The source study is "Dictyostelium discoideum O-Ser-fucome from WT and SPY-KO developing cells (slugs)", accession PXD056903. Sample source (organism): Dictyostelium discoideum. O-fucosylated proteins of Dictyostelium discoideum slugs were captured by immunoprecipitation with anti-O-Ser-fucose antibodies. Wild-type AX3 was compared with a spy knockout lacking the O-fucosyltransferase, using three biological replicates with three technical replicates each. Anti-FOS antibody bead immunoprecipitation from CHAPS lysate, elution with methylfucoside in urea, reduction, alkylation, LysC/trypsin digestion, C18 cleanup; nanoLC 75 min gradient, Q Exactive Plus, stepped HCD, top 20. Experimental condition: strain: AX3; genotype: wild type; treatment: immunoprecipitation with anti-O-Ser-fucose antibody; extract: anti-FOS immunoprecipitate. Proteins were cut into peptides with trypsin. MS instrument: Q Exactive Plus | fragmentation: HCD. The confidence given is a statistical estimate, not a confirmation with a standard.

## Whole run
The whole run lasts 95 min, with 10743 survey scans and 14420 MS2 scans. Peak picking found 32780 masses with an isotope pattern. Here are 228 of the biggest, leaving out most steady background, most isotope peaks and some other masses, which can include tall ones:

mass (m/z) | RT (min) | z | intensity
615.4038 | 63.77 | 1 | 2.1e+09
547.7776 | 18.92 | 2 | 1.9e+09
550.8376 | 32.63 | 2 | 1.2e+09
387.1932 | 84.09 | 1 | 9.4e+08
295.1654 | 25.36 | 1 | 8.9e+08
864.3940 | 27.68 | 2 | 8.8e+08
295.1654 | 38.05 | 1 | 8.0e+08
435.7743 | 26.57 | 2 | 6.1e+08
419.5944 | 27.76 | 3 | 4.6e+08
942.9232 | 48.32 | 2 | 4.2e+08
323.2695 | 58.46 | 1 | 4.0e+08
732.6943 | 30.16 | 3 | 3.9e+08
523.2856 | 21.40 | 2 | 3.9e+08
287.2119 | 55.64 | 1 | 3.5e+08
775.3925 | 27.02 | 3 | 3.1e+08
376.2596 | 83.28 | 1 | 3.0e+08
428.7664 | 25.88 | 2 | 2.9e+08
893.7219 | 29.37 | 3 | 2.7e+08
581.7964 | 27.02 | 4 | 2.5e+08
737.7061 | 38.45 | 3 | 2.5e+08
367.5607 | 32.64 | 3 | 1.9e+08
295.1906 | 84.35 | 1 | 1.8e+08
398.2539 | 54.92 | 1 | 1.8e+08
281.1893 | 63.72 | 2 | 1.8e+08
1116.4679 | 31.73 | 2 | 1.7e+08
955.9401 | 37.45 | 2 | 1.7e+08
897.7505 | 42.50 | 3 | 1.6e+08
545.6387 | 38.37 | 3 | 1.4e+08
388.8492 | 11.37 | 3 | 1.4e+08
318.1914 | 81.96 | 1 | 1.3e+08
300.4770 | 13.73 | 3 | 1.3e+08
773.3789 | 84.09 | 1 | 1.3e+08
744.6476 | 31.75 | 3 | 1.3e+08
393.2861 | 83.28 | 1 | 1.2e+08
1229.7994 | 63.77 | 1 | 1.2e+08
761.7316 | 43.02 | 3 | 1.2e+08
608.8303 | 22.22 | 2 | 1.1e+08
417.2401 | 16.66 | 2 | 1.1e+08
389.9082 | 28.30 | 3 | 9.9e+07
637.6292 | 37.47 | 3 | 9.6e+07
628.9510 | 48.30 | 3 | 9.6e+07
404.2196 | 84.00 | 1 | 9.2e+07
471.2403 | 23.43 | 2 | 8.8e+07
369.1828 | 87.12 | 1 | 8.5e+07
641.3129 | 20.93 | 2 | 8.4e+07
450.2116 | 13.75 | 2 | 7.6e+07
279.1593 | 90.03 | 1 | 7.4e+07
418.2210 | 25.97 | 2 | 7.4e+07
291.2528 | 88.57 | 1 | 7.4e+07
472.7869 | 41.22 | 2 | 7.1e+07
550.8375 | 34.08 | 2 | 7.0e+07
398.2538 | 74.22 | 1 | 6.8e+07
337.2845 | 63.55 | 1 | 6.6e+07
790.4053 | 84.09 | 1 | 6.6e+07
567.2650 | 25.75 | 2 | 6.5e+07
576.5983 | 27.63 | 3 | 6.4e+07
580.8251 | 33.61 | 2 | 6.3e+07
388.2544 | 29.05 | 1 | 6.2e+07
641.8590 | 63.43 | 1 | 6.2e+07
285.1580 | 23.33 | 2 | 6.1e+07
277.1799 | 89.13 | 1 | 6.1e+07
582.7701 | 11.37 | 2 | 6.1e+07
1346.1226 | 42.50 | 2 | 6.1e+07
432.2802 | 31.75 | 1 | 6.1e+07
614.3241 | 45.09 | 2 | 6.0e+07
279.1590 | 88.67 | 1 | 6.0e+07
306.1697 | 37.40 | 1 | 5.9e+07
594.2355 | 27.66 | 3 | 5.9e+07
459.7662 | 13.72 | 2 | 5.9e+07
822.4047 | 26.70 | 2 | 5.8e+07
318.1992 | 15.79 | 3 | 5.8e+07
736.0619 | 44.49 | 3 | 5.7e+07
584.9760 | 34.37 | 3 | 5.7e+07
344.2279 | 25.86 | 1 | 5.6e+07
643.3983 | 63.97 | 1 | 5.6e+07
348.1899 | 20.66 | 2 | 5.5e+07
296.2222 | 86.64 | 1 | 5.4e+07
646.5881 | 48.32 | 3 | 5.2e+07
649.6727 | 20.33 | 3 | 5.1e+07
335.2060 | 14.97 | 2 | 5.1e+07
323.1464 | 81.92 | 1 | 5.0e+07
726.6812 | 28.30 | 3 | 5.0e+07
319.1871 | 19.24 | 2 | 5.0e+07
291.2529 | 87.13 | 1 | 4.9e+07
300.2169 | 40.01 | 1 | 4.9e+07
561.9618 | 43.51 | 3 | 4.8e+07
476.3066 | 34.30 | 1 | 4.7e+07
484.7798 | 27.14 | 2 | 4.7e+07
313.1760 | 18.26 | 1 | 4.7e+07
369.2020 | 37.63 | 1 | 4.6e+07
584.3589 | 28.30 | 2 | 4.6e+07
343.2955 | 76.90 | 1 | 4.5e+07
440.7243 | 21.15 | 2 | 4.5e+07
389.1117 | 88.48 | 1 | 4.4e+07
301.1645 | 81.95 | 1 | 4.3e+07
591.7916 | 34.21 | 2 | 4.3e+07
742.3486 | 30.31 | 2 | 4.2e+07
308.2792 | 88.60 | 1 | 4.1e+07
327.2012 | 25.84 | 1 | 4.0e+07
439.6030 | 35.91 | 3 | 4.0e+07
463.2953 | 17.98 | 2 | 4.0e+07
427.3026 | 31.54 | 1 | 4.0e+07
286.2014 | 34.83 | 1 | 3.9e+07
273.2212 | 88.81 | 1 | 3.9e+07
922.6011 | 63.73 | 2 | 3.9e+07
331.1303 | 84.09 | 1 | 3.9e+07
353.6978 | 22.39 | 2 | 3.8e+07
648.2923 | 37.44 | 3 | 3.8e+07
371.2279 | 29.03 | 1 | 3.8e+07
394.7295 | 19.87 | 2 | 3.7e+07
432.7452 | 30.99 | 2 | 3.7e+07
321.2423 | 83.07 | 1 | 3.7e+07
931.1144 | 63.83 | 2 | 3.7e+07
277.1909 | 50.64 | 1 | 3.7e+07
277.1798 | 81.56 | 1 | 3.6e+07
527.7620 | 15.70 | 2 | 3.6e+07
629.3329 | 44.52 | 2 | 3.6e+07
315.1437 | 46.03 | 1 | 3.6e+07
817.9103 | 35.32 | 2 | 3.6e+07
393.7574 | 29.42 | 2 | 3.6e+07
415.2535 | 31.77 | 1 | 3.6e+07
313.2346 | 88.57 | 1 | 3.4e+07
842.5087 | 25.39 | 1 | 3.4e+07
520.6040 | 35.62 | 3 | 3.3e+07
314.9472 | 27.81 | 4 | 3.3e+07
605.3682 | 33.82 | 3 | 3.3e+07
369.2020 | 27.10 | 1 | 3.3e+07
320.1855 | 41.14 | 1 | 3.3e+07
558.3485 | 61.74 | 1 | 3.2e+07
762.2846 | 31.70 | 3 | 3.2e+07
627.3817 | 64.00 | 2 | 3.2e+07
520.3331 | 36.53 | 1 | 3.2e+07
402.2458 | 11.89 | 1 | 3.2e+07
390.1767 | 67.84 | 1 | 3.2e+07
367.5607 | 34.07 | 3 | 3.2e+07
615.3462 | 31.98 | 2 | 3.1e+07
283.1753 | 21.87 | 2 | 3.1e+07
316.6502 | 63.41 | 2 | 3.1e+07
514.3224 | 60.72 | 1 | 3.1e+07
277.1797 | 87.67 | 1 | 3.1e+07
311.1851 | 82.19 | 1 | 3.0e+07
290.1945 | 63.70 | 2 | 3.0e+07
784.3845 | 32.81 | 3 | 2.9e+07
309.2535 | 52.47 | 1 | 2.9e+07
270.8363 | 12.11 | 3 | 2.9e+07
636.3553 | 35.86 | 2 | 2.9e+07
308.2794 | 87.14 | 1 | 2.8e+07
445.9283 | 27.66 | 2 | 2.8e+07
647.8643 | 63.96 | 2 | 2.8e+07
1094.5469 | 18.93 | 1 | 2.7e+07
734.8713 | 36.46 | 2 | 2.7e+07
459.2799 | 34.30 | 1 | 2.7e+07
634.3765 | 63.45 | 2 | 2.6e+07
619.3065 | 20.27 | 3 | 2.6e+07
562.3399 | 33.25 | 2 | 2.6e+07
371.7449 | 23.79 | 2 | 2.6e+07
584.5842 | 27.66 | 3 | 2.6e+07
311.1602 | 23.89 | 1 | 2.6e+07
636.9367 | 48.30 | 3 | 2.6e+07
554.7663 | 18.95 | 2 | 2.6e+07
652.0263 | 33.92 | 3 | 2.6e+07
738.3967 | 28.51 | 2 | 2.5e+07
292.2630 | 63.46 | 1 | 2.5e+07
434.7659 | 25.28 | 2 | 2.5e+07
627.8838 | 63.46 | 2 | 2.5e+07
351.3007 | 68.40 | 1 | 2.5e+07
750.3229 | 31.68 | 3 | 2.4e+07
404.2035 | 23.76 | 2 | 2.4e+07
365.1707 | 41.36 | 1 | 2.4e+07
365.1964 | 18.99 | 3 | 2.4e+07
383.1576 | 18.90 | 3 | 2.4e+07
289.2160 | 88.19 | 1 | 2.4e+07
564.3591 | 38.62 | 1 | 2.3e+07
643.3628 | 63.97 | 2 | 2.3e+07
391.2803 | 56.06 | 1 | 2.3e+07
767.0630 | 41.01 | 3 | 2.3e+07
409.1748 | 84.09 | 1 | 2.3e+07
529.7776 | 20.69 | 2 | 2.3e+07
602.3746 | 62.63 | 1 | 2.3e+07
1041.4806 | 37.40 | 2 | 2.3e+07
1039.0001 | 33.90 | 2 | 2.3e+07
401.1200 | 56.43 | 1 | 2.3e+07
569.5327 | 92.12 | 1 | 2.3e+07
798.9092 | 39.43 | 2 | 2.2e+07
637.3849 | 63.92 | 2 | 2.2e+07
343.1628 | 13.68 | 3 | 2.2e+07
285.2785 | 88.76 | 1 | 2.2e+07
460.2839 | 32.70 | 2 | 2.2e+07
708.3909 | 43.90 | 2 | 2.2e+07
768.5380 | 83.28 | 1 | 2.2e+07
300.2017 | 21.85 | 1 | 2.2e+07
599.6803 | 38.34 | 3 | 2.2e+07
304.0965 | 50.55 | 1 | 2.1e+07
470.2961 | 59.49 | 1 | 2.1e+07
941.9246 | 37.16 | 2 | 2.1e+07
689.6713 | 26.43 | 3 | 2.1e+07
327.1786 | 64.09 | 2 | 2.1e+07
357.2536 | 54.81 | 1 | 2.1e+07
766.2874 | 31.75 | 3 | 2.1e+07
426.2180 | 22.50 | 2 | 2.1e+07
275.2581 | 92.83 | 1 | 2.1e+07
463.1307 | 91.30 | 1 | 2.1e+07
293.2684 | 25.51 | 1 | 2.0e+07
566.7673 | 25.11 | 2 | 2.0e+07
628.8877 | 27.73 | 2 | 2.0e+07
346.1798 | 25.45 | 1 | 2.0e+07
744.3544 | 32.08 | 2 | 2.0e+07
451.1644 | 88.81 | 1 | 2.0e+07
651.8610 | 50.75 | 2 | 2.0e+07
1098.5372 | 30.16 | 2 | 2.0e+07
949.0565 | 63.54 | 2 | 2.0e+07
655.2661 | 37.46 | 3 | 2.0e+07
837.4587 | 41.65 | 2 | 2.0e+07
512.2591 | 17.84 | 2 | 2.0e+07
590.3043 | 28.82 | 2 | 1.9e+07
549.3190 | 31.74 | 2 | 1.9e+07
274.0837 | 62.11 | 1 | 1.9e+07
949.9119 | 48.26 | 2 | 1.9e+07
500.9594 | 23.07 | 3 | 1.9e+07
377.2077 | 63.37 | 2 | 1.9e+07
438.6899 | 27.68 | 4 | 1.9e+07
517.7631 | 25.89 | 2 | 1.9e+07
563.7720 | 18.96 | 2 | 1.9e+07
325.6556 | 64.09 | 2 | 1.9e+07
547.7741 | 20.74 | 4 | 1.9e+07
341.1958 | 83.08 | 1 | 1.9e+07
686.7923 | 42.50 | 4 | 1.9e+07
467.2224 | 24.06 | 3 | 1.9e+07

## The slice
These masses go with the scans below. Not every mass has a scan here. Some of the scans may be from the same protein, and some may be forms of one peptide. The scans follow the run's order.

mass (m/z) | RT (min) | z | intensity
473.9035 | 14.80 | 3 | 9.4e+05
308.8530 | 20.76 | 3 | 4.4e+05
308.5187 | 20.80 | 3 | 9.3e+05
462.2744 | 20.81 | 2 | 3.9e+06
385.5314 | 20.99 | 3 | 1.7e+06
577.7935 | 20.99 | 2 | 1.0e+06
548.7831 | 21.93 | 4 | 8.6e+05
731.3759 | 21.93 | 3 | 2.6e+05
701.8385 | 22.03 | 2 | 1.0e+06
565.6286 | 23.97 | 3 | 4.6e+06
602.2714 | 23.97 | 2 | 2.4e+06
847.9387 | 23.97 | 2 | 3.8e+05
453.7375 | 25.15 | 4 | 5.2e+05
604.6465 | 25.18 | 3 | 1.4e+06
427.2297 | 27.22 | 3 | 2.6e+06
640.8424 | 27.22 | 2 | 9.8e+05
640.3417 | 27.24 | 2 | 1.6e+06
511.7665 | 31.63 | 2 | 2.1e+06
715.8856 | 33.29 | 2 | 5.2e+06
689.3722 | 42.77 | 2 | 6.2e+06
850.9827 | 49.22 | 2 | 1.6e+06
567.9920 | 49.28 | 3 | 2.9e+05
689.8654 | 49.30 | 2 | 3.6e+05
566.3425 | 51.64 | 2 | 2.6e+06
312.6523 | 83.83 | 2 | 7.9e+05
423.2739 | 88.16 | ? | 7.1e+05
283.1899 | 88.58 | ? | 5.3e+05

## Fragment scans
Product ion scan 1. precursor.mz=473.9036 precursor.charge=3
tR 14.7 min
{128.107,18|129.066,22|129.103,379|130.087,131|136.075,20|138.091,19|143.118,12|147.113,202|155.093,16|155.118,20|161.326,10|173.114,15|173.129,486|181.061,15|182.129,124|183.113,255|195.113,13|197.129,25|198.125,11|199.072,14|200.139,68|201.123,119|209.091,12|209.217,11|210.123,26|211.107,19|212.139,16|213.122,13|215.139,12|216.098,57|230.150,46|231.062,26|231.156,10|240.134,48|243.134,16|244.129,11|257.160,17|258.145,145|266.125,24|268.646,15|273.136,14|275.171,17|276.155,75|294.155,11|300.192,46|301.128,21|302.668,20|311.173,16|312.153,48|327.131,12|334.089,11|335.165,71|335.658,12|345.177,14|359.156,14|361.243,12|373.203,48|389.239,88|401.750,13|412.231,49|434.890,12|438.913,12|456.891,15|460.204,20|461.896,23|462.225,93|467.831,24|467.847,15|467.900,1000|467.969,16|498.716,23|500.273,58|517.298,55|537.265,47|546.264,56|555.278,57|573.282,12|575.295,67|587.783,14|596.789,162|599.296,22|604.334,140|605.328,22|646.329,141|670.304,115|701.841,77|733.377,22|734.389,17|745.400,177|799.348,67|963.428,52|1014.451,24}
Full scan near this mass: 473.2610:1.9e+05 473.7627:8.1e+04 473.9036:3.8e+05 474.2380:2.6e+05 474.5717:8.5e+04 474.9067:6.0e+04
Possible identities:
#1 QVTKDDESQLEK, confident, 99%
From: Uncharacterized protein DDB_G0288155 (DDB_G0288155, Q54JC2)
Labelled peaks: 129.103 y1-H2O | 130.087 y1-NH3 | 147.113 y1 | 173.129 int. VT-CO | 183.113 int. VT-H2O | 200.139 a2 | 201.123 int. VT | 210.123 b2-H2O | 211.107 b2-NH3 | 212.139 int. TK-H2O | 215.139 int. LE-CO | 216.098 int. SQ | 230.150 int. TK | 231.062 int. DD | 243.134 int. LE | 244.129 int. KD | 258.145 y2-H2O | 276.155 y2 | 294.155 y5-NH3++ | 302.668 y5++ | 311.173 b3-H2O | 312.153 b3-NH3 | 335.165 b6-H2O++ | 335.658 b6-NH3++ | 345.177 int. TKD | 359.156 int. KDD | 389.239 y3 | 460.204 int. TKDD | 467.900 prec-H2O+++ | 500.273 y4-NH3 | 517.298 y4 | 537.265 y9-H2O++ | 546.264 y9++ | 555.278 b5-NH3 | 587.783 y10-H2O++ | 596.789 y10++ | 604.334 y5 | 646.329 y11++ | 670.304 b6-NH3 | 733.377 y6 | 799.348 b7-NH3 | 963.428 y8 | 1014.451 b9-NH3

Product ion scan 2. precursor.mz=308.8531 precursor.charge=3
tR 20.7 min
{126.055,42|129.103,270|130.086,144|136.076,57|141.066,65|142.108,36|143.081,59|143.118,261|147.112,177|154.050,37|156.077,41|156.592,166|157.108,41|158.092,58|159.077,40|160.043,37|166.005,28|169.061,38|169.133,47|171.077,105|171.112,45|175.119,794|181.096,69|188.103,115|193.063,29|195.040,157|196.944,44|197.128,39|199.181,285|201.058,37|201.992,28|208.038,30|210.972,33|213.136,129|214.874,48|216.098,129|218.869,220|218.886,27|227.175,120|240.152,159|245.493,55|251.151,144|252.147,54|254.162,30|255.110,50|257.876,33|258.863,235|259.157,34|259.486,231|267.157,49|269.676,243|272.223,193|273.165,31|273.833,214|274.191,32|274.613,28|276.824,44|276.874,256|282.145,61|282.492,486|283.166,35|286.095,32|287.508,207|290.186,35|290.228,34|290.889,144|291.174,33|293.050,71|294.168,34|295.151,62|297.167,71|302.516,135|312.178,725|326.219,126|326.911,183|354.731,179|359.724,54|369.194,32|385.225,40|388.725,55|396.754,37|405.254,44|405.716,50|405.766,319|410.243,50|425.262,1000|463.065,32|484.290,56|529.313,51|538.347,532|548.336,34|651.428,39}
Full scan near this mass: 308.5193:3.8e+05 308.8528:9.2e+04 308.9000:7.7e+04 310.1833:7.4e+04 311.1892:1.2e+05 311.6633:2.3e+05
Possible identities:
#1 NTGLILHR with an M+1 precursor, confident, 99%
From: Uncharacterized protein DDB_G0288155 (DDB_G0288155, Q54JC2)
Labelled peaks: 141.066 int. TG-H2O | 143.118 int. GL-CO | 156.592 y2++ | 157.108 y1-H2O | 158.092 y1-NH3 | 159.077 int. TG | 171.112 int. GL | 175.119 y1 | 188.103 a2 | 199.181 int. LI-CO | 213.136 y3++ | 216.098 b2 | 227.175 int. LI | 251.151 int. LH | 255.110 b3-H2O | 269.676 y4++ | 294.168 y2-H2O | 295.151 y2-NH3 | 302.516 prec-H2O+++ | 312.178 y2 | 326.219 y5++ | 354.731 y6++ | 405.254 y7++ | 425.262 y3 | 538.347 y4 | 651.428 y5

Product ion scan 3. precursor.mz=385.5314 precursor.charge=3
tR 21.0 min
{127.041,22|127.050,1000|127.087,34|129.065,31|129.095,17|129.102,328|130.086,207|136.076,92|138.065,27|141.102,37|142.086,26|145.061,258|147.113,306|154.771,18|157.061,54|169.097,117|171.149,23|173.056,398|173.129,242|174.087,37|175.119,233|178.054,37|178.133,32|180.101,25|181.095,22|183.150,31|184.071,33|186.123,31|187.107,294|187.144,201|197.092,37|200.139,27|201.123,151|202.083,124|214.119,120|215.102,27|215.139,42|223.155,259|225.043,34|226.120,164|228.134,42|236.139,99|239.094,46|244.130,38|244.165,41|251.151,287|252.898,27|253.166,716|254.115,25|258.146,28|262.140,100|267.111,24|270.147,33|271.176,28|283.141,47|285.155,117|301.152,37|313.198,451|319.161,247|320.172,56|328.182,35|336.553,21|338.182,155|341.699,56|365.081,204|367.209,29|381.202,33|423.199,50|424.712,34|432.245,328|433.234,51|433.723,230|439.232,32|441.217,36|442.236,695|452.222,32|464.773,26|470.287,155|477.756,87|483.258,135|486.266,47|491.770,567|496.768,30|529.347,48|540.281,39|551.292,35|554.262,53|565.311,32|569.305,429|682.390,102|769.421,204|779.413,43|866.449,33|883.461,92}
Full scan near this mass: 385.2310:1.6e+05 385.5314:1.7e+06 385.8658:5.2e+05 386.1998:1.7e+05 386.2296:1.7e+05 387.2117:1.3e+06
Possible identities:
#1 GDVNSIHIGDK, confident, 99%
From: Uncharacterized protein DDB_G0288155 (DDB_G0288155, Q54JC2)
Labelled peaks: 129.102 y1-H2O | 130.086 y1-NH3 | 145.061 a2 | 147.113 y1 | 173.056 b2 | 244.130 a3 | 254.115 b3-H2O | 262.140 y2 | 285.155 y5++ | 301.152 y3-H2O | 319.161 y3 | 320.172 int. SIH-H2O | 328.182 y9+++ | 338.182 int. SIH | 341.699 y6++ | 423.199 int. HIGD | 432.245 y4 | 433.234 y8-H2O++ | 433.723 y8-NH3++ | 442.236 y8++ | 483.258 y9-NH3++ | 491.770 y9++ | 540.281 y10-H2O++ | 551.292 y5-H2O | 569.305 y5 | 682.390 y6 | 769.421 y7 | 883.461 y8

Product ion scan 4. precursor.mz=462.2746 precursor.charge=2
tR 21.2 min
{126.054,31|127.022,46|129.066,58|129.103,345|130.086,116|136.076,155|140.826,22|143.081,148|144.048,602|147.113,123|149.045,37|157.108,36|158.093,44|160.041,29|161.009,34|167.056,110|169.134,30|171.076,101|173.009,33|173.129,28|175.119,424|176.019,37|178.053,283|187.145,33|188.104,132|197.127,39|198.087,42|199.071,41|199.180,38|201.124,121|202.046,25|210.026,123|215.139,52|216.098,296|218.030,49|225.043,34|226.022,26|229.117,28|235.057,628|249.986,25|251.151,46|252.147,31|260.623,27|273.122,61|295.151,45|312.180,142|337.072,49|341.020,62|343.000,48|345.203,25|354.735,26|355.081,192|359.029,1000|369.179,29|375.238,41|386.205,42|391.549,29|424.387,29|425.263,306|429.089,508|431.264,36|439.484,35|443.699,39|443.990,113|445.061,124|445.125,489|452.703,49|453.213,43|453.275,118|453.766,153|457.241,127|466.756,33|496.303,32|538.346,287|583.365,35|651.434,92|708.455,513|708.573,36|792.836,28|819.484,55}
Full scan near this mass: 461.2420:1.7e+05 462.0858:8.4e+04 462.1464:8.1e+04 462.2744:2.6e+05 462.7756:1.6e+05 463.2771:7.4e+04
Possible identities:
#1 NTGLILHR, confident, 99%
From: Uncharacterized protein DDB_G0288155 (DDB_G0288155, Q54JC2)
Labelled peaks: 157.108 y1-H2O | 158.093 y1-NH3 | 175.119 y1 | 188.104 a2 | 198.087 b2-H2O | 199.071 b2-NH3 | 216.098 b2 | 273.122 b3 | 295.151 y2-NH3 | 312.180 y2 | 354.735 y6++ | 369.179 b4-NH3 | 386.205 b4 | 425.263 y3 | 453.275 prec-H2O++ | 453.766 prec-NH3++ | 538.346 y4 | 651.434 y5 | 708.455 y6

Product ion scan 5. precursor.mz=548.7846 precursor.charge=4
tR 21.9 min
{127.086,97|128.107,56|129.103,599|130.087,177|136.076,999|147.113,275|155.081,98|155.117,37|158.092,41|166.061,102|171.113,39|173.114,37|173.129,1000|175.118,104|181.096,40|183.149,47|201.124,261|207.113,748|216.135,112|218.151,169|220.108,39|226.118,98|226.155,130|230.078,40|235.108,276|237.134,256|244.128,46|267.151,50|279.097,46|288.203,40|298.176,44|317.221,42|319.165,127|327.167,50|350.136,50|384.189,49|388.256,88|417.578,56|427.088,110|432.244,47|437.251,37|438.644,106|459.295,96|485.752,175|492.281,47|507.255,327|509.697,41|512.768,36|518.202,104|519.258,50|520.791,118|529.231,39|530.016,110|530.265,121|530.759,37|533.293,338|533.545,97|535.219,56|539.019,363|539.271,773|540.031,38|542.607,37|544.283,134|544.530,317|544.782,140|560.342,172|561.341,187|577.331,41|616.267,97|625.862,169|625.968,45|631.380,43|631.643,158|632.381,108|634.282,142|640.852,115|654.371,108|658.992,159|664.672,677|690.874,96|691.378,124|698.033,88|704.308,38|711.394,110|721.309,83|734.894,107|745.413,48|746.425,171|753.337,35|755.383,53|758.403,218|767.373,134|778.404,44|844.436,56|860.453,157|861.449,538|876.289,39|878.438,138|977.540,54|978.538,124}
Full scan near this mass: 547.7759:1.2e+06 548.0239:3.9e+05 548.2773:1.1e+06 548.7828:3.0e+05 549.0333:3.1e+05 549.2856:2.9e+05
Possible identities:
#1 TVVHC(cam)SSNGPLGPKPTQIGDK, confident, 98%
From: Uncharacterized protein DDB_G0288155 (DDB_G0288155, Q54JC2)
Labelled peaks: 129.103 y1-H2O | 130.087 y1-NH3 | 147.113 y1 | 173.129 a2 | 201.124 b2 | 244.128 y2-H2O | 319.165 y3 | 327.167 int. PTQ | 417.578 y12+++ | 432.244 y4 | 437.251 b4 | 492.281 y9++ | 520.791 y10++ | 544.283 prec-H2O++++ | 544.530 prec-NH3++++ | 544.782 prec-NH3++++ 13C | 577.331 y11++ | 625.862 y12++ | 631.643 y18+++ | 654.371 y13++ | 664.672 y19+++ | 711.394 y14++ | 753.337 b7-H2O | 758.403 y7 | 878.438 y17++

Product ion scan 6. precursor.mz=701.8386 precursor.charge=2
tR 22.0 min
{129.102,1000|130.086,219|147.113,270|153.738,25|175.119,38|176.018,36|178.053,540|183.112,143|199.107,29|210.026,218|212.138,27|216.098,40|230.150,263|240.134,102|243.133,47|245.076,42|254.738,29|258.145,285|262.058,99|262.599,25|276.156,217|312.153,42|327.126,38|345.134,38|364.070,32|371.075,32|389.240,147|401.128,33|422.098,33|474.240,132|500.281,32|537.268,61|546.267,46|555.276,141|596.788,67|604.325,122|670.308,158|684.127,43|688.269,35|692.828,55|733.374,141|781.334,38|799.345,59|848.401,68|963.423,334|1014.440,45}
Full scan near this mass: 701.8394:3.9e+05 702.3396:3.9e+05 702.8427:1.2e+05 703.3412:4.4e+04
Against scan 1, the neutral mass is about 17.03 Da lighter. The peaks in common include scan 1's y1, y2, y3, y5, y6, y8, y9++ and y10++.
Possible identities:
#1 (pyro)-QVTKDDESQLEK, confident, 99%
From: Uncharacterized protein DDB_G0288155 (DDB_G0288155, Q54JC2)
Labelled peaks: 129.102 y1-H2O | 130.086 y1-NH3 | 147.113 y1 | 183.112 a2 | 212.138 int. TK-H2O | 216.098 int. SQ | 230.150 int. TK | 243.133 int. LE | 245.076 int. DE | 258.145 y2-H2O | 276.156 y2 | 312.153 b3 | 389.240 y3 | 537.268 b5-H2O | 546.267 y9++ | 555.276 b5 | 596.788 y10++ | 604.325 y5 | 670.308 b6 | 692.828 prec-H2O++ | 733.374 y6 | 781.334 b7-H2O | 799.345 b7 | 848.401 y7 | 963.423 y8 | 1014.440 b9

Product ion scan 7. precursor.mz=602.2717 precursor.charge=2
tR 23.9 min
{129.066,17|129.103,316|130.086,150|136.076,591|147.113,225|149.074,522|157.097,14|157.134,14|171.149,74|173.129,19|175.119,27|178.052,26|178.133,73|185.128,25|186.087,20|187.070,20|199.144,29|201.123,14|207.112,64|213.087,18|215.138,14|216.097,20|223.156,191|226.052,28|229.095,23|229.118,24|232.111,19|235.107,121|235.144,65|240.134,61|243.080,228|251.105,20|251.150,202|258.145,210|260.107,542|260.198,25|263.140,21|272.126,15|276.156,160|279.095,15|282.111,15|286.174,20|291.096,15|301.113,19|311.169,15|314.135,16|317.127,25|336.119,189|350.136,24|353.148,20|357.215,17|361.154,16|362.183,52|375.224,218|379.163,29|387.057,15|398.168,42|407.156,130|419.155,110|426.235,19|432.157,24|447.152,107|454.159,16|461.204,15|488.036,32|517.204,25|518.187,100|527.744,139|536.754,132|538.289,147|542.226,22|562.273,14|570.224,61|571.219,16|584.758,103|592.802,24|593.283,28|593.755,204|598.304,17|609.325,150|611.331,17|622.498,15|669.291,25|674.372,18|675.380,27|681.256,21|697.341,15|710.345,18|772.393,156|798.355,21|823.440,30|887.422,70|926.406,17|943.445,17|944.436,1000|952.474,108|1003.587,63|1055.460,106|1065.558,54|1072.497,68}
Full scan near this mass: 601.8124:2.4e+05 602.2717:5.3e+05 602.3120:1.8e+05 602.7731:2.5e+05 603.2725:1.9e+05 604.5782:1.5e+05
Possible identities:
#1 MQGDYAYVEK, confident, 99%
From: Uncharacterized protein DDB_G0288155 (DDB_G0288155, Q54JC2)
Labelled peaks: 129.103 y1-H2O | 130.086 y1-NH3 | 136.076 imm. Y | 147.113 y1 | 186.087 int. QG | 201.123 int. VE-CO | 207.112 int. YA-CO | 229.118 int. VE | 232.111 a2 | 235.107 int. YA | 235.144 int. YV-CO | 243.080 b2-NH3 | 258.145 y2-H2O | 260.107 b2 | 263.140 int. YV | 276.156 y2 | 301.113 int. QGD | 317.127 b3 | 336.119 int. GDY | 350.136 int. DYA | 357.215 y3-H2O | 375.224 y3 | 407.156 int. GDYA | 432.157 b4 | 527.744 y9-H2O++ | 536.754 y9++ | 538.289 y4 | 593.755 prec-NH3++ | 609.325 y5 | 772.393 y6 | 887.422 y7 | 944.436 y8 | 1055.460 y9-NH3 | 1072.497 y9

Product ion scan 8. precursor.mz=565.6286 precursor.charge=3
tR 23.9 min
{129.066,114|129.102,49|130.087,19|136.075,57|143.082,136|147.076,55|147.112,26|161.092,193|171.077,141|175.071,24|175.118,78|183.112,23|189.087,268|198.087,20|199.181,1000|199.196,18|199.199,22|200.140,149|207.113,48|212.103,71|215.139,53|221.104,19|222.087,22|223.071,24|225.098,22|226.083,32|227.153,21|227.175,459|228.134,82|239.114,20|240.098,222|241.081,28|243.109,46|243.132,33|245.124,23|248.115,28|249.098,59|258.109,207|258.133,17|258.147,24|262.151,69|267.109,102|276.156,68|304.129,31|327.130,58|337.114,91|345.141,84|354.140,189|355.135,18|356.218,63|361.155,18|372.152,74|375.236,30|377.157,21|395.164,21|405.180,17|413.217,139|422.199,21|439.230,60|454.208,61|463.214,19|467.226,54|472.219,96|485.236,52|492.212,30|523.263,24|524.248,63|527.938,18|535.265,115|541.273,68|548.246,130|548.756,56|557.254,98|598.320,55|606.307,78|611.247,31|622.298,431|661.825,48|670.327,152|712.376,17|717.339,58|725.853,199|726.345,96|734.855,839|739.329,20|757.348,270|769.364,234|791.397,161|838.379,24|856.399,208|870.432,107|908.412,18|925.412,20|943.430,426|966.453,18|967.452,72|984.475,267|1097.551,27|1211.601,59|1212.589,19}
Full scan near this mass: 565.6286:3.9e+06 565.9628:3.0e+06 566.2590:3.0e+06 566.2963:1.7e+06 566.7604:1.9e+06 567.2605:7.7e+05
Possible identities:
#1 IIEQNINLSEQHEK, confident, 99%
From: Uncharacterized protein DDB_G0288155 (DDB_G0288155, Q54JC2)
Labelled peaks: 129.102 y1-H2O | 130.087 y1-NH3 | 147.112 y1 | 199.181 a2 | 200.140 int. NI-CO | 207.113 y3++ | 215.139 int. IE-CO | 227.175 b2 | 228.134 int. NI | 239.114 int. HE-CO | 240.098 int. EQ-H2O | 243.109 int. QN | 243.132 int. IE | 249.098 int. HE-H2O | 258.109 int. EQ | 258.147 y2-H2O | 267.109 int. HE | 276.156 y2 | 327.130 int. SEQ-H2O | 345.141 int. SEQ | 354.140 int. EQN-H2O | 356.218 b3 | 372.152 int. EQN | 377.157 int. EQH-H2O | 395.164 int. EQH | 413.217 y3 | 485.236 int. IEQN | 523.263 y4-H2O | 524.248 y4-NH3 | 527.938 y13+++ | 541.273 y4 | 598.320 b5 | 606.307 y10++ | 661.825 y11-NH3++ | 725.853 y12-H2O++ | 726.345 y12-NH3++ | 734.855 y12++ | 757.348 y6 | 791.397 y13++ | 870.432 y7 | 967.452 y8-NH3 | 984.475 y8 | 1097.551 y9 | 1211.601 y10
Looks chimeric with: STSSFSC(cam)LSR (2+), giving 175.118 y1 | 189.087 b2 | 262.151 y2 | 375.236 y3 | 535.265 y4 | 622.298 y5 | 769.364 y6 | 856.399 y7 | 943.430 y8

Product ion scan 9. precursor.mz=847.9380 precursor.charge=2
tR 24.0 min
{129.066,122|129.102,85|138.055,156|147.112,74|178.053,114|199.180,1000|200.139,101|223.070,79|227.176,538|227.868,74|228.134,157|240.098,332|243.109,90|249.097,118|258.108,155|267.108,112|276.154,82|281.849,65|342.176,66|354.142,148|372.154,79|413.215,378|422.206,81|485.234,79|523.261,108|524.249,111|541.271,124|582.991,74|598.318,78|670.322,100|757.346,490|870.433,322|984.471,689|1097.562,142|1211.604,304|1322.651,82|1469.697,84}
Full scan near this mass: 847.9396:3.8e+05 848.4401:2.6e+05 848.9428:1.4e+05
The same neutral mass as scan 8, at another charge and at about the same time. Shared peaks include that scan's y2, y3, y4, y6, y7, y8, y9 and y10.
Possible identities:
#1 IIEQNINLSEQHEK, confident, 99%
From: Uncharacterized protein DDB_G0288155 (DDB_G0288155, Q54JC2)
Labelled peaks: 129.102 y1-H2O | 147.112 y1 | 199.180 a2 | 200.139 int. NI-CO | 227.176 b2 | 228.134 int. NI | 240.098 int. EQ-H2O | 243.109 int. QN | 249.097 int. HE-H2O | 258.108 int. EQ | 267.108 int. HE | 276.154 y2 | 342.176 int. NIN | 354.142 int. EQN-H2O | 372.154 int. EQN | 413.215 y3 | 485.234 int. IEQN | 523.261 y4-H2O | 524.249 y4-NH3 | 541.271 y4 | 598.318 b5 | 670.322 y5 | 757.346 y6 | 870.433 y7 | 984.471 y8 | 1097.562 y9 | 1211.604 y10 | 1322.651 y11-NH3

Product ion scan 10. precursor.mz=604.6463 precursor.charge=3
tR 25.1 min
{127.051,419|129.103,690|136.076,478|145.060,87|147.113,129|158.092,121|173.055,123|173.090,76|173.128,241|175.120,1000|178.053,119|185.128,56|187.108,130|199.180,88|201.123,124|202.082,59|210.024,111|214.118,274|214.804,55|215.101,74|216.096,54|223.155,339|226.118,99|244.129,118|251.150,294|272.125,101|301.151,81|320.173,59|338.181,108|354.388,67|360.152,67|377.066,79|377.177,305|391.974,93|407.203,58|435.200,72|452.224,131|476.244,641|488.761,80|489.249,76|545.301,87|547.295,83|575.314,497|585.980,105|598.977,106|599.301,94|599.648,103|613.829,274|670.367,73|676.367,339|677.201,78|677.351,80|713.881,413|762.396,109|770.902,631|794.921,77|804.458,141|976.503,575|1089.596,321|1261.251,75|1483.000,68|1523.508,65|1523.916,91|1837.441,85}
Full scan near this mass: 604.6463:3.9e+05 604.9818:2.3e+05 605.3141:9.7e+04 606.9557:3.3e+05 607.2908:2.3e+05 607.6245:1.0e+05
Against scan 3, this peptide measures about 657.34 Da heavier. The peaks in common include that scan's b2. Shifted by that mass, divided by the ion's charge: scan 3's y1 to 804.458 (y7 here), y3 to 976.503 (y9 here), y4 to 1089.596 (y10 here), y5++ to 613.829 (y11++ here), y6++ to 670.367 (y12++ here).
Possible identities:
#1 GDVNSIHIGDKTVVSDR, confident, 99%
From: Uncharacterized protein DDB_G0288155 (DDB_G0288155, Q54JC2)
Labelled peaks: 145.060 a2 | 158.092 y1-NH3 | 173.055 b2 | 173.128 int. SI-CO | 175.120 y1 | 187.108 int. VS | 201.123 int. SI | 202.082 int. NS | 214.118 int. VN | 215.101 int. DV | 223.155 int. IH-CO | 244.129 a3 | 251.150 int. IH | 272.125 b3 | 301.151 int. VNS | 320.173 int. SIH-H2O | 338.181 int. SIH | 360.152 y3-NH3 | 377.177 y3 | 452.224 int. NSIH | 476.244 y4 | 488.761 y9++ | 545.301 y10++ | 547.295 y15+++ | 575.314 y5 | 598.977 prec-NH3+++ | 613.829 y11++ | 670.367 y12++ | 676.367 y6 | 713.881 y13++ | 762.396 y14-NH3++ | 770.902 y14++ | 804.458 y7 | 976.503 y9 | 1089.596 y10

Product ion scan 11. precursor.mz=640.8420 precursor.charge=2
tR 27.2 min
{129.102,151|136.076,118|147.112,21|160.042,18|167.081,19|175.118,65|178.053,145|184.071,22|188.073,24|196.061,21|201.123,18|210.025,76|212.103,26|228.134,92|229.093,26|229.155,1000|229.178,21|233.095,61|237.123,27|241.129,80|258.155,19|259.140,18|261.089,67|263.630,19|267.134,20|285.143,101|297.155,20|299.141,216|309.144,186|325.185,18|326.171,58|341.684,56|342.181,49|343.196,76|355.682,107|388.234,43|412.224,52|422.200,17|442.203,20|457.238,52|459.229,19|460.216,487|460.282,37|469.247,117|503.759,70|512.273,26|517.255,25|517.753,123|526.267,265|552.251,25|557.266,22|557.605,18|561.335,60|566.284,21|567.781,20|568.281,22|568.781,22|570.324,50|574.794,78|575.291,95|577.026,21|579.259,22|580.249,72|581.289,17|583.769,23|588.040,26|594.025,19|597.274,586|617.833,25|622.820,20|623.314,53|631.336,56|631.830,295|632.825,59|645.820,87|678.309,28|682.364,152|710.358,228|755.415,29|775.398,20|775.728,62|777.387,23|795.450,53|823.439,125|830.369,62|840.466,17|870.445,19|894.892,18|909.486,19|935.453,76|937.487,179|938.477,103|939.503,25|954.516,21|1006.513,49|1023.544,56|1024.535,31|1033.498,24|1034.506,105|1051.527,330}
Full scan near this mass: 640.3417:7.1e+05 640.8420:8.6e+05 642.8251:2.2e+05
Possible identities:
#1 TRSDHILNNPL with an M+1 precursor, confident, 99%
From: Uncharacterized protein DDB_G0288155 (DDB_G0288155, Q54JC2)
Labelled peaks: 212.103 int. NP | 228.134 int. LN | 229.093 int. NN | 229.155 y2 | 241.129 b2-NH3 | 258.155 b2 | 299.141 b5++ | 325.185 y3-H2O | 326.171 y3-NH3 | 343.196 y3 | 355.682 b6++ | 412.224 b7++ | 442.203 b4-H2O | 457.238 y4 | 460.216 b4 | 469.247 b8++ | 517.753 b9-NH3++ | 526.267 b9++ | 566.284 b10-NH3++ | 570.324 y5 | 574.794 b10++ | 575.291 b10++ 13C | 579.259 b5-H2O | 580.249 b5-NH3 | 597.274 b5 | 631.336 prec-H2O++ | 631.830 prec-NH3++ | 682.364 a6 | 710.358 b6 | 795.450 a7 | 823.439 b7 | 909.486 a8 | 937.487 b8 | 1034.506 b9-NH3 | 1051.527 b9

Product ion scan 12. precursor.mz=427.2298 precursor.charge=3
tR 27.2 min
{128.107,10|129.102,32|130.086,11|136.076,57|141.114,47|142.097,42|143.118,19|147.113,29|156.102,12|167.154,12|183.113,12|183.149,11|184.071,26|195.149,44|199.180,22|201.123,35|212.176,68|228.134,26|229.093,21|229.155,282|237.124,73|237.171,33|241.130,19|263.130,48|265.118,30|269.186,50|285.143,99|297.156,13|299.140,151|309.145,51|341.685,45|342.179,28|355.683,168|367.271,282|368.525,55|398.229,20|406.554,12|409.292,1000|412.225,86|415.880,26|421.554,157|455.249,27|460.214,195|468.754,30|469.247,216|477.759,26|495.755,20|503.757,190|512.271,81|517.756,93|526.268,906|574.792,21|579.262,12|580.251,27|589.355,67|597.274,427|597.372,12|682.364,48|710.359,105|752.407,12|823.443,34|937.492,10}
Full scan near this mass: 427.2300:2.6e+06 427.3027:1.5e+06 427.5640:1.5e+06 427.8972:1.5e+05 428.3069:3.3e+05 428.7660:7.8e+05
Possible identities:
#1 TRSDHILNNPL, confident, 99%
From: Uncharacterized protein DDB_G0288155 (DDB_G0288155, Q54JC2)
Labelled peaks: 228.134 int. LN | 229.093 int. NN | 229.155 y2 | 241.130 b2-NH3 | 299.140 b5++ | 342.179 int. LNN | 355.683 b6++ | 412.225 b7++ | 421.554 prec-NH3+++ | 460.214 b4 | 469.247 b8++ | 517.756 b9-NH3++ | 526.268 b9++ | 574.792 b10++ | 579.262 b5-H2O | 580.251 b5-NH3 | 597.274 b5 | 682.364 a6 | 710.359 b6 | 823.443 b7 | 937.492 b8

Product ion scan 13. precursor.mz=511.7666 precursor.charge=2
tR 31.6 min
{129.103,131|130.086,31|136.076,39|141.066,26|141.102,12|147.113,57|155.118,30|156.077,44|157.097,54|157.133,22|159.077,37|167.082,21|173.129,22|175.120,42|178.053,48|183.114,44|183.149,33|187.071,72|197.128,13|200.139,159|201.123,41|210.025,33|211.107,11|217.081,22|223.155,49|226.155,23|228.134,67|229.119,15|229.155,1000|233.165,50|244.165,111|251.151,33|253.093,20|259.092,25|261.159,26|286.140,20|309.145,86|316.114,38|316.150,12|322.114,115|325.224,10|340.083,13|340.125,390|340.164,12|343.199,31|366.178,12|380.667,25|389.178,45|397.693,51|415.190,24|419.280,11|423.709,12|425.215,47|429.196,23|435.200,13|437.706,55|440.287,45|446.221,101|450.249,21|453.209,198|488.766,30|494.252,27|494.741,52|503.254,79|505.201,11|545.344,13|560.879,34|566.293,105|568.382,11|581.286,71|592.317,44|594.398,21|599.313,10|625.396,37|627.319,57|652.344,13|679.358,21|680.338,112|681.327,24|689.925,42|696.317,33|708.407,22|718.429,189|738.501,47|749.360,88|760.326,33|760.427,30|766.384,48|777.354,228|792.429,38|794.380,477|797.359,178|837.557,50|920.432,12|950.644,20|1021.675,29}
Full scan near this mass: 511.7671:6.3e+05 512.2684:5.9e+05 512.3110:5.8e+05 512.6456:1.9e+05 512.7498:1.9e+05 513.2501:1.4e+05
Against scan 12, the neutral mass is about 257.15 Da lighter. The peaks in common include that scan's y2. Shifted by that mass, divided by the ion's charge: scan 12's b5 to 340.125 (b3 here), b6 to 453.209 (b4 here), b7 to 566.293 (b5 here), b8 to 680.338 (b6 here), b9++ to 397.693 (b7++ here).
Possible identities:
#1 SDHILNNPL, confident, 99%
From: Uncharacterized protein DDB_G0288155 (DDB_G0288155, Q54JC2)
Labelled peaks: 223.155 int. HI-CO | 229.155 y2 | 251.151 int. HI | 253.093 int. DH | 322.114 b3-H2O | 340.125 b3 | 343.199 y3 | 366.178 int. DHI | 389.178 b7-NH3++ | 397.693 b7++ | 425.215 a4 | 435.200 b4-H2O | 437.706 b8-NH3++ | 446.221 b8++ | 453.209 b4 | 503.254 prec-NH3++ | 566.293 b5 | 652.344 a6 | 680.338 b6 | 766.384 a7 | 777.354 b7-NH3 | 794.380 b7
Looks chimeric with: NITDMGFAR (2+), giving 175.120 y1 | 228.134 b2 | 450.249 y4 | 581.286 y5 | 696.317 y6 | 797.359 y7

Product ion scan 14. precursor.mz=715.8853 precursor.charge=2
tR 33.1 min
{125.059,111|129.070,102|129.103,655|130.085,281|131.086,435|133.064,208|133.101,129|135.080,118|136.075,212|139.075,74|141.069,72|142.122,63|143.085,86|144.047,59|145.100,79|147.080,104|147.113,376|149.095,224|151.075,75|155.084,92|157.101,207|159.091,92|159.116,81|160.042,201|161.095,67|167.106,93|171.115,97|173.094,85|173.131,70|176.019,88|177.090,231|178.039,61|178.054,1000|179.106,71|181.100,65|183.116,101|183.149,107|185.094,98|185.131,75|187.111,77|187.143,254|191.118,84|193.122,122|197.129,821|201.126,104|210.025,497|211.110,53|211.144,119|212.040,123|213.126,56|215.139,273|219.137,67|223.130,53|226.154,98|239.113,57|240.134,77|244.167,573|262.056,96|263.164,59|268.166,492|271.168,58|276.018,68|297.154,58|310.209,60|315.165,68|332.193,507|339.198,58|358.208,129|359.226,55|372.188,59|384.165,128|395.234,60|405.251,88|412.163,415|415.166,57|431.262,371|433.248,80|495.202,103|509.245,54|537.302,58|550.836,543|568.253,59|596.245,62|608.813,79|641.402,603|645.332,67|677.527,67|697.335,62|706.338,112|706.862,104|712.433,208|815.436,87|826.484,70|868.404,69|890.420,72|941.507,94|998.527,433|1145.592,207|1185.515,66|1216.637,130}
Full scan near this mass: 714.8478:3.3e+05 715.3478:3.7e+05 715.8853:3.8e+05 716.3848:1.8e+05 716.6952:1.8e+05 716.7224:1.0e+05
Possible identities:
#1 LTAFGDNAPIVGQK, confident, 99%
From: Uncharacterized protein DDB_G0288155 (DDB_G0288155, Q54JC2)
Labelled peaks: 129.103 y1-H2O | 130.085 y1-NH3 | 147.113 y1 | 187.143 a2 | 197.129 b2-H2O | 215.139 b2 | 268.166 b3-H2O | 315.165 y3-NH3 | 332.193 y3 | 405.251 a4 | 431.262 y4 | 433.248 b4 | 608.813 y12++ | 641.402 y6 | 712.433 y7 | 826.484 y8 | 941.507 y9 | 998.527 y10 | 1145.592 y11 | 1216.637 y12

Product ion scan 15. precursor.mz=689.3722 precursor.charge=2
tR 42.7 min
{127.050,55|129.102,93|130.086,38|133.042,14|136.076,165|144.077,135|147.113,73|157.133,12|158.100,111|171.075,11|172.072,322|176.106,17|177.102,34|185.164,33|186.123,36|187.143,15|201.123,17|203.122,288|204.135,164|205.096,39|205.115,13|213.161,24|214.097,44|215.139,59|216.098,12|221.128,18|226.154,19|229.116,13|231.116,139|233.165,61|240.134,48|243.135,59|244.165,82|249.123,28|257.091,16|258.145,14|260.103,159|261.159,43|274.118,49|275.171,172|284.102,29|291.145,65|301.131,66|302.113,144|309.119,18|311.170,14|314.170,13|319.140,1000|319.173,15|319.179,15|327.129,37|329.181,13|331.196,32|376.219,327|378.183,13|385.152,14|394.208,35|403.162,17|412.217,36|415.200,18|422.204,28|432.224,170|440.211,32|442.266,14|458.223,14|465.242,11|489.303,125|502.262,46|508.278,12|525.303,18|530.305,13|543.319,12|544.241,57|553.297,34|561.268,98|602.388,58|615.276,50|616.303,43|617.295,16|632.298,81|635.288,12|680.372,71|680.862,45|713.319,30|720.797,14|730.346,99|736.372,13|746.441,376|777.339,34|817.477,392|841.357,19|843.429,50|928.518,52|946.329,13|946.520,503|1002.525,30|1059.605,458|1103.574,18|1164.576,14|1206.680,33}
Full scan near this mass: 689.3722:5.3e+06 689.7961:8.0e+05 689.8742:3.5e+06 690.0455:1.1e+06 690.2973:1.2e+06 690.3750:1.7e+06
Possible identities:
#1 NGFLEAGSLLTAGK, confident, 99%
From: Uncharacterized protein DDB_G0288155 (DDB_G0288155, Q54JC2)
Labelled peaks: 129.102 y1-H2O | 130.086 y1-NH3 | 144.077 a2 | 147.113 y1 | 172.072 b2 | 177.102 int. GF-CO | 186.123 y2-H2O | 187.143 int. LT-CO | 201.123 int. SL | 204.135 y2 | 205.096 int. GF | 215.139 int. LT | 216.098 int. AGS | 233.165 int. FL-CO | 243.135 int. LE | 258.145 y3-NH3 | 261.159 int. FL | 275.171 y3 | 291.145 a3 | 301.131 b3-H2O | 302.113 b3-NH3 | 314.170 int. LEA | 319.140 b3 | 329.181 int. AGSL | 376.219 y4 | 415.200 b4-NH3 | 432.224 b4 | 489.303 y5 | 530.305 y11++ | 544.241 b5-NH3 | 561.268 b5 | 602.388 y6 | 615.276 b6-NH3 | 632.298 b6 | 680.372 prec-H2O++ | 680.862 prec-NH3++ | 746.441 y8 | 817.477 y9 | 928.518 y10-H2O | 946.520 y10 | 1002.525 b10 | 1059.605 y11 | 1103.574 b11 | 1206.680 y12

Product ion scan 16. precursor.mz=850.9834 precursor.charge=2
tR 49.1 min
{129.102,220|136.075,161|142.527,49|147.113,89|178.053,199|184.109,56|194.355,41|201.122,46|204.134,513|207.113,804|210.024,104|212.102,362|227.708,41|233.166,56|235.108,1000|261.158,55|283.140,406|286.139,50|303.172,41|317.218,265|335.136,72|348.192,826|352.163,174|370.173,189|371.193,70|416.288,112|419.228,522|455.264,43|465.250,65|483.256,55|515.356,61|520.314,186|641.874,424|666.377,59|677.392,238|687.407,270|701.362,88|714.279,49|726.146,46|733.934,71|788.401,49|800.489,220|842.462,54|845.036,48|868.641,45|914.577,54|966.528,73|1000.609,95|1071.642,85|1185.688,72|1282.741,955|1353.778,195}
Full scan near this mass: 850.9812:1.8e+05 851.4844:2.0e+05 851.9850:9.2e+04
Possible identities:
#1 SFIAPNASIIGDVVIGK, confident, 99%
From: Uncharacterized protein DDB_G0288155 (DDB_G0288155, Q54JC2)
Labelled peaks: 129.102 y1-H2O | 147.113 y1 | 184.109 int. PN-CO | 201.122 int. SI | 204.134 y2 | 207.113 a2 | 212.102 int. PN | 233.166 int. FI-CO | 235.108 b2 | 261.158 int. FI | 283.140 int. APN | 286.139 int. IGD | 317.218 y3 | 348.192 b3 | 370.173 int. PNAS | 371.193 int. GDVV | 416.288 y4 | 419.228 b4 | 483.256 int. PNASI | 515.356 y5 | 641.874 y13++ | 677.392 y14++ | 687.407 y7 | 701.362 b7 | 733.934 y15++ | 788.401 b8 | 800.489 y8 | 842.462 prec-NH3++ | 1000.609 y10 | 1071.642 y11 | 1185.688 y12 | 1282.741 y13 | 1353.778 y14

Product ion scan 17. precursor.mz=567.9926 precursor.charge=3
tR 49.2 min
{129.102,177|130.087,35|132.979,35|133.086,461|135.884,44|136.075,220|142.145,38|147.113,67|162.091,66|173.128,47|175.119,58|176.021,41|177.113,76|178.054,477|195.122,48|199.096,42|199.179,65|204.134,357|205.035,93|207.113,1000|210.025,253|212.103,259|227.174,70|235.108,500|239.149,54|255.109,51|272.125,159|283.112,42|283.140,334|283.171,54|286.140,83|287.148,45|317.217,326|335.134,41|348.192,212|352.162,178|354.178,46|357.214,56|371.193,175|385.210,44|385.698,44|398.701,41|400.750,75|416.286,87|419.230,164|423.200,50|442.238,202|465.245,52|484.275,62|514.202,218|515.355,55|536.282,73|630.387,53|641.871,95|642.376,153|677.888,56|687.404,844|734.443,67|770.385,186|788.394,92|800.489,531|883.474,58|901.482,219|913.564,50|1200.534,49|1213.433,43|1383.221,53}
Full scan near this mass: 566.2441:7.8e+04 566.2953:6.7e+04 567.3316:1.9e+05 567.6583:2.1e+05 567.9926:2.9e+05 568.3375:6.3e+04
Possible identities:
#1 SFIAPNASIIGDVVIGK with an M+1 precursor, confident, 99%
From: Uncharacterized protein DDB_G0288155 (DDB_G0288155, Q54JC2)
Labelled peaks: 129.102 y1-H2O | 130.087 y1-NH3 | 147.113 y1 | 199.179 int. II-CO | 204.134 y2 | 207.113 a2 | 212.103 int. PN | 227.174 int. II | 235.108 b2 | 272.125 int. GDV | 283.140 int. APN | 286.140 int. IGD | 317.217 y3 | 348.192 b3 | 354.178 int. APNA | 371.193 int. GDVV | 385.210 int. IGDV | 400.750 y8++ | 416.286 y4 | 419.230 b4 | 515.355 y5 | 630.387 y6 | 641.871 y13++ | 642.376 y13++ 13C | 687.404 y7 | 770.385 b8-H2O | 788.394 b8 | 800.489 y8 | 883.474 b9-H2O | 901.482 b9 | 913.564 y9

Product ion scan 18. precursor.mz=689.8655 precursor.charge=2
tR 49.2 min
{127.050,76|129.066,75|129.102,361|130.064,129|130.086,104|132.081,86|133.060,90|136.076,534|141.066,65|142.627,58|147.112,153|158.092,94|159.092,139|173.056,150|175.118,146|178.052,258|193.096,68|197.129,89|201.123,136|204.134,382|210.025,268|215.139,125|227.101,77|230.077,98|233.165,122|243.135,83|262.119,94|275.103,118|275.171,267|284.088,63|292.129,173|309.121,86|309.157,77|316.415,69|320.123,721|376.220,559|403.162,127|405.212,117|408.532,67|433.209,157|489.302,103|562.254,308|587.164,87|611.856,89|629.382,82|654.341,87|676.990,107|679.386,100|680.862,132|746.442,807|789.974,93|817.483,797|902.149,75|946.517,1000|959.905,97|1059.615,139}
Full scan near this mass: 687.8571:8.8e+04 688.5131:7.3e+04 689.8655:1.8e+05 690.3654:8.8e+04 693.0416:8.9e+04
Compared with scan 15, the neutral mass is about 0.99 Da heavier. Shared peaks include scan 15's y2, y3, y4, y5, y8, y9, y10 and y11. Moved by the same mass: scan 15's b2 to 173.056, b3 to 320.123, b4 to 433.209, b5 to 562.254.
Possible identities:
#1 N(deam)GFLEAGSLLTAGK, confident, 98%
From: Uncharacterized protein DDB_G0288155 (DDB_G0288155, Q54JC2)
Labelled peaks: 129.066 int. AG | 129.102 y1-H2O | 130.086 y1-NH3 | 147.112 y1 | 173.056 b2 | 197.129 int. LT-H2O | 201.123 int. SL | 204.134 y2 | 215.139 int. LT | 243.135 int. LE | 275.171 y3 | 292.129 a3 | 320.123 b3 | 376.220 y4 | 405.212 a4 | 433.209 b4 | 489.302 y5 | 562.254 b5 | 680.862 prec-H2O++ | 746.442 y8 | 817.483 y9 | 946.517 y10 | 1059.615 y11

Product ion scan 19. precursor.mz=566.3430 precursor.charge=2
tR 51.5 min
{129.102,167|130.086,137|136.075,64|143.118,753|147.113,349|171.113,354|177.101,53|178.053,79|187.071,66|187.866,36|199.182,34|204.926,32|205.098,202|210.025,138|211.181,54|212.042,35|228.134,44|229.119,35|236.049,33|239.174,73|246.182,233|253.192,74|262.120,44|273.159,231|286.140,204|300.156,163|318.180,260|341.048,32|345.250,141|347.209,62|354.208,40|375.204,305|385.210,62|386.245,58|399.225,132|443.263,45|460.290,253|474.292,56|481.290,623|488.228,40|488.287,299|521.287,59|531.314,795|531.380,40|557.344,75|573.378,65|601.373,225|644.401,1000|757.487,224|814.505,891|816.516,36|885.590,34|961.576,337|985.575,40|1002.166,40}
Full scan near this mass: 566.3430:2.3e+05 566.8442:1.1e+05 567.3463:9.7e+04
Possible identities:
#1 GLFGILGEVVK, confident, 99%
From: Uncharacterized protein DDB_G0288155 (DDB_G0288155, Q54JC2)
Labelled peaks: 129.102 y1-H2O | 130.086 y1-NH3 | 143.118 a2 | 147.113 y1 | 171.113 b2 | 177.101 int. FG-CO | 187.071 int. GE | 205.098 int. FG | 229.119 int. EV | 246.182 y2 | 286.140 int. GEV | 300.156 int. LGE | 318.180 b3 | 345.250 y3 | 347.209 a4 | 375.204 b4 | 385.210 int. GEVV | 399.225 int. LGEV | 460.290 a5 | 474.292 y4 | 481.290 y9++ | 488.287 b5 | 531.314 y5 | 557.344 prec-H2O++ | 573.378 a6 | 601.373 b6 | 644.401 y6 | 757.487 y7 | 814.505 y8 | 961.576 y9 | 985.575 b10

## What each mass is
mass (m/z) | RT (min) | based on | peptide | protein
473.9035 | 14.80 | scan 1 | QVTKDDESQLEK | DDB_G0288155
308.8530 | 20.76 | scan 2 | NTGLILHR with an M+1 precursor | DDB_G0288155
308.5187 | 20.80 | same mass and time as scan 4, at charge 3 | NTGLILHR | DDB_G0288155
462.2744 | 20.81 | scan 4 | NTGLILHR | DDB_G0288155
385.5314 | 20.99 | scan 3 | GDVNSIHIGDK | DDB_G0288155
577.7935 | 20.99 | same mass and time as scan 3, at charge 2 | GDVNSIHIGDK | DDB_G0288155
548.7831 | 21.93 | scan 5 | TVVHC(cam)SSNGPLGPKPTQIGDK | DDB_G0288155
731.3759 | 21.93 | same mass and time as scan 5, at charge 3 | TVVHC(cam)SSNGPLGPKPTQIGDK | DDB_G0288155
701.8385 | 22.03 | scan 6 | (pyro)-QVTKDDESQLEK | DDB_G0288155
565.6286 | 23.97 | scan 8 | IIEQNINLSEQHEK | DDB_G0288155
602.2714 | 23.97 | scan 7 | MQGDYAYVEK | DDB_G0288155
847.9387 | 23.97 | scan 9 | IIEQNINLSEQHEK | DDB_G0288155
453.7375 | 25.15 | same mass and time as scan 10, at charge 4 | GDVNSIHIGDKTVVSDR | DDB_G0288155
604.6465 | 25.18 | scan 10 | GDVNSIHIGDKTVVSDR | DDB_G0288155
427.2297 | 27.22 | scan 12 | TRSDHILNNPL | DDB_G0288155
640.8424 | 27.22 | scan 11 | TRSDHILNNPL with an M+1 precursor | DDB_G0288155
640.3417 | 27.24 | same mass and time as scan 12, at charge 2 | TRSDHILNNPL | DDB_G0288155
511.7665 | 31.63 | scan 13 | SDHILNNPL | DDB_G0288155
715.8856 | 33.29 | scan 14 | LTAFGDNAPIVGQK | DDB_G0288155
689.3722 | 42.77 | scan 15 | NGFLEAGSLLTAGK | DDB_G0288155
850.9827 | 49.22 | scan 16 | SFIAPNASIIGDVVIGK | DDB_G0288155
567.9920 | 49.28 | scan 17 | SFIAPNASIIGDVVIGK with an M+1 precursor | DDB_G0288155
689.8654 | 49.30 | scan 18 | N(deam)GFLEAGSLLTAGK | DDB_G0288155
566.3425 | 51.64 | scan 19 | GLFGILGEVVK | DDB_G0288155
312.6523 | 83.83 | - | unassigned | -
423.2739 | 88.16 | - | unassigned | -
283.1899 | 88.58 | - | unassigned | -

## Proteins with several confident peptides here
- Scans 1, 2, 3, 4, 5, 6, 7, 8, 9, 10, 11, 12, 13, 14, 15, 16, 17, 18 and 19: 13 peptides of Uncharacterized protein DDB_G0288155 (DDB_G0288155, Q54JC2). These scans cover residues 5-23, 28-37, 44-74, 86-123, 158-171, 189-214 and 236-246 of its 246 residues.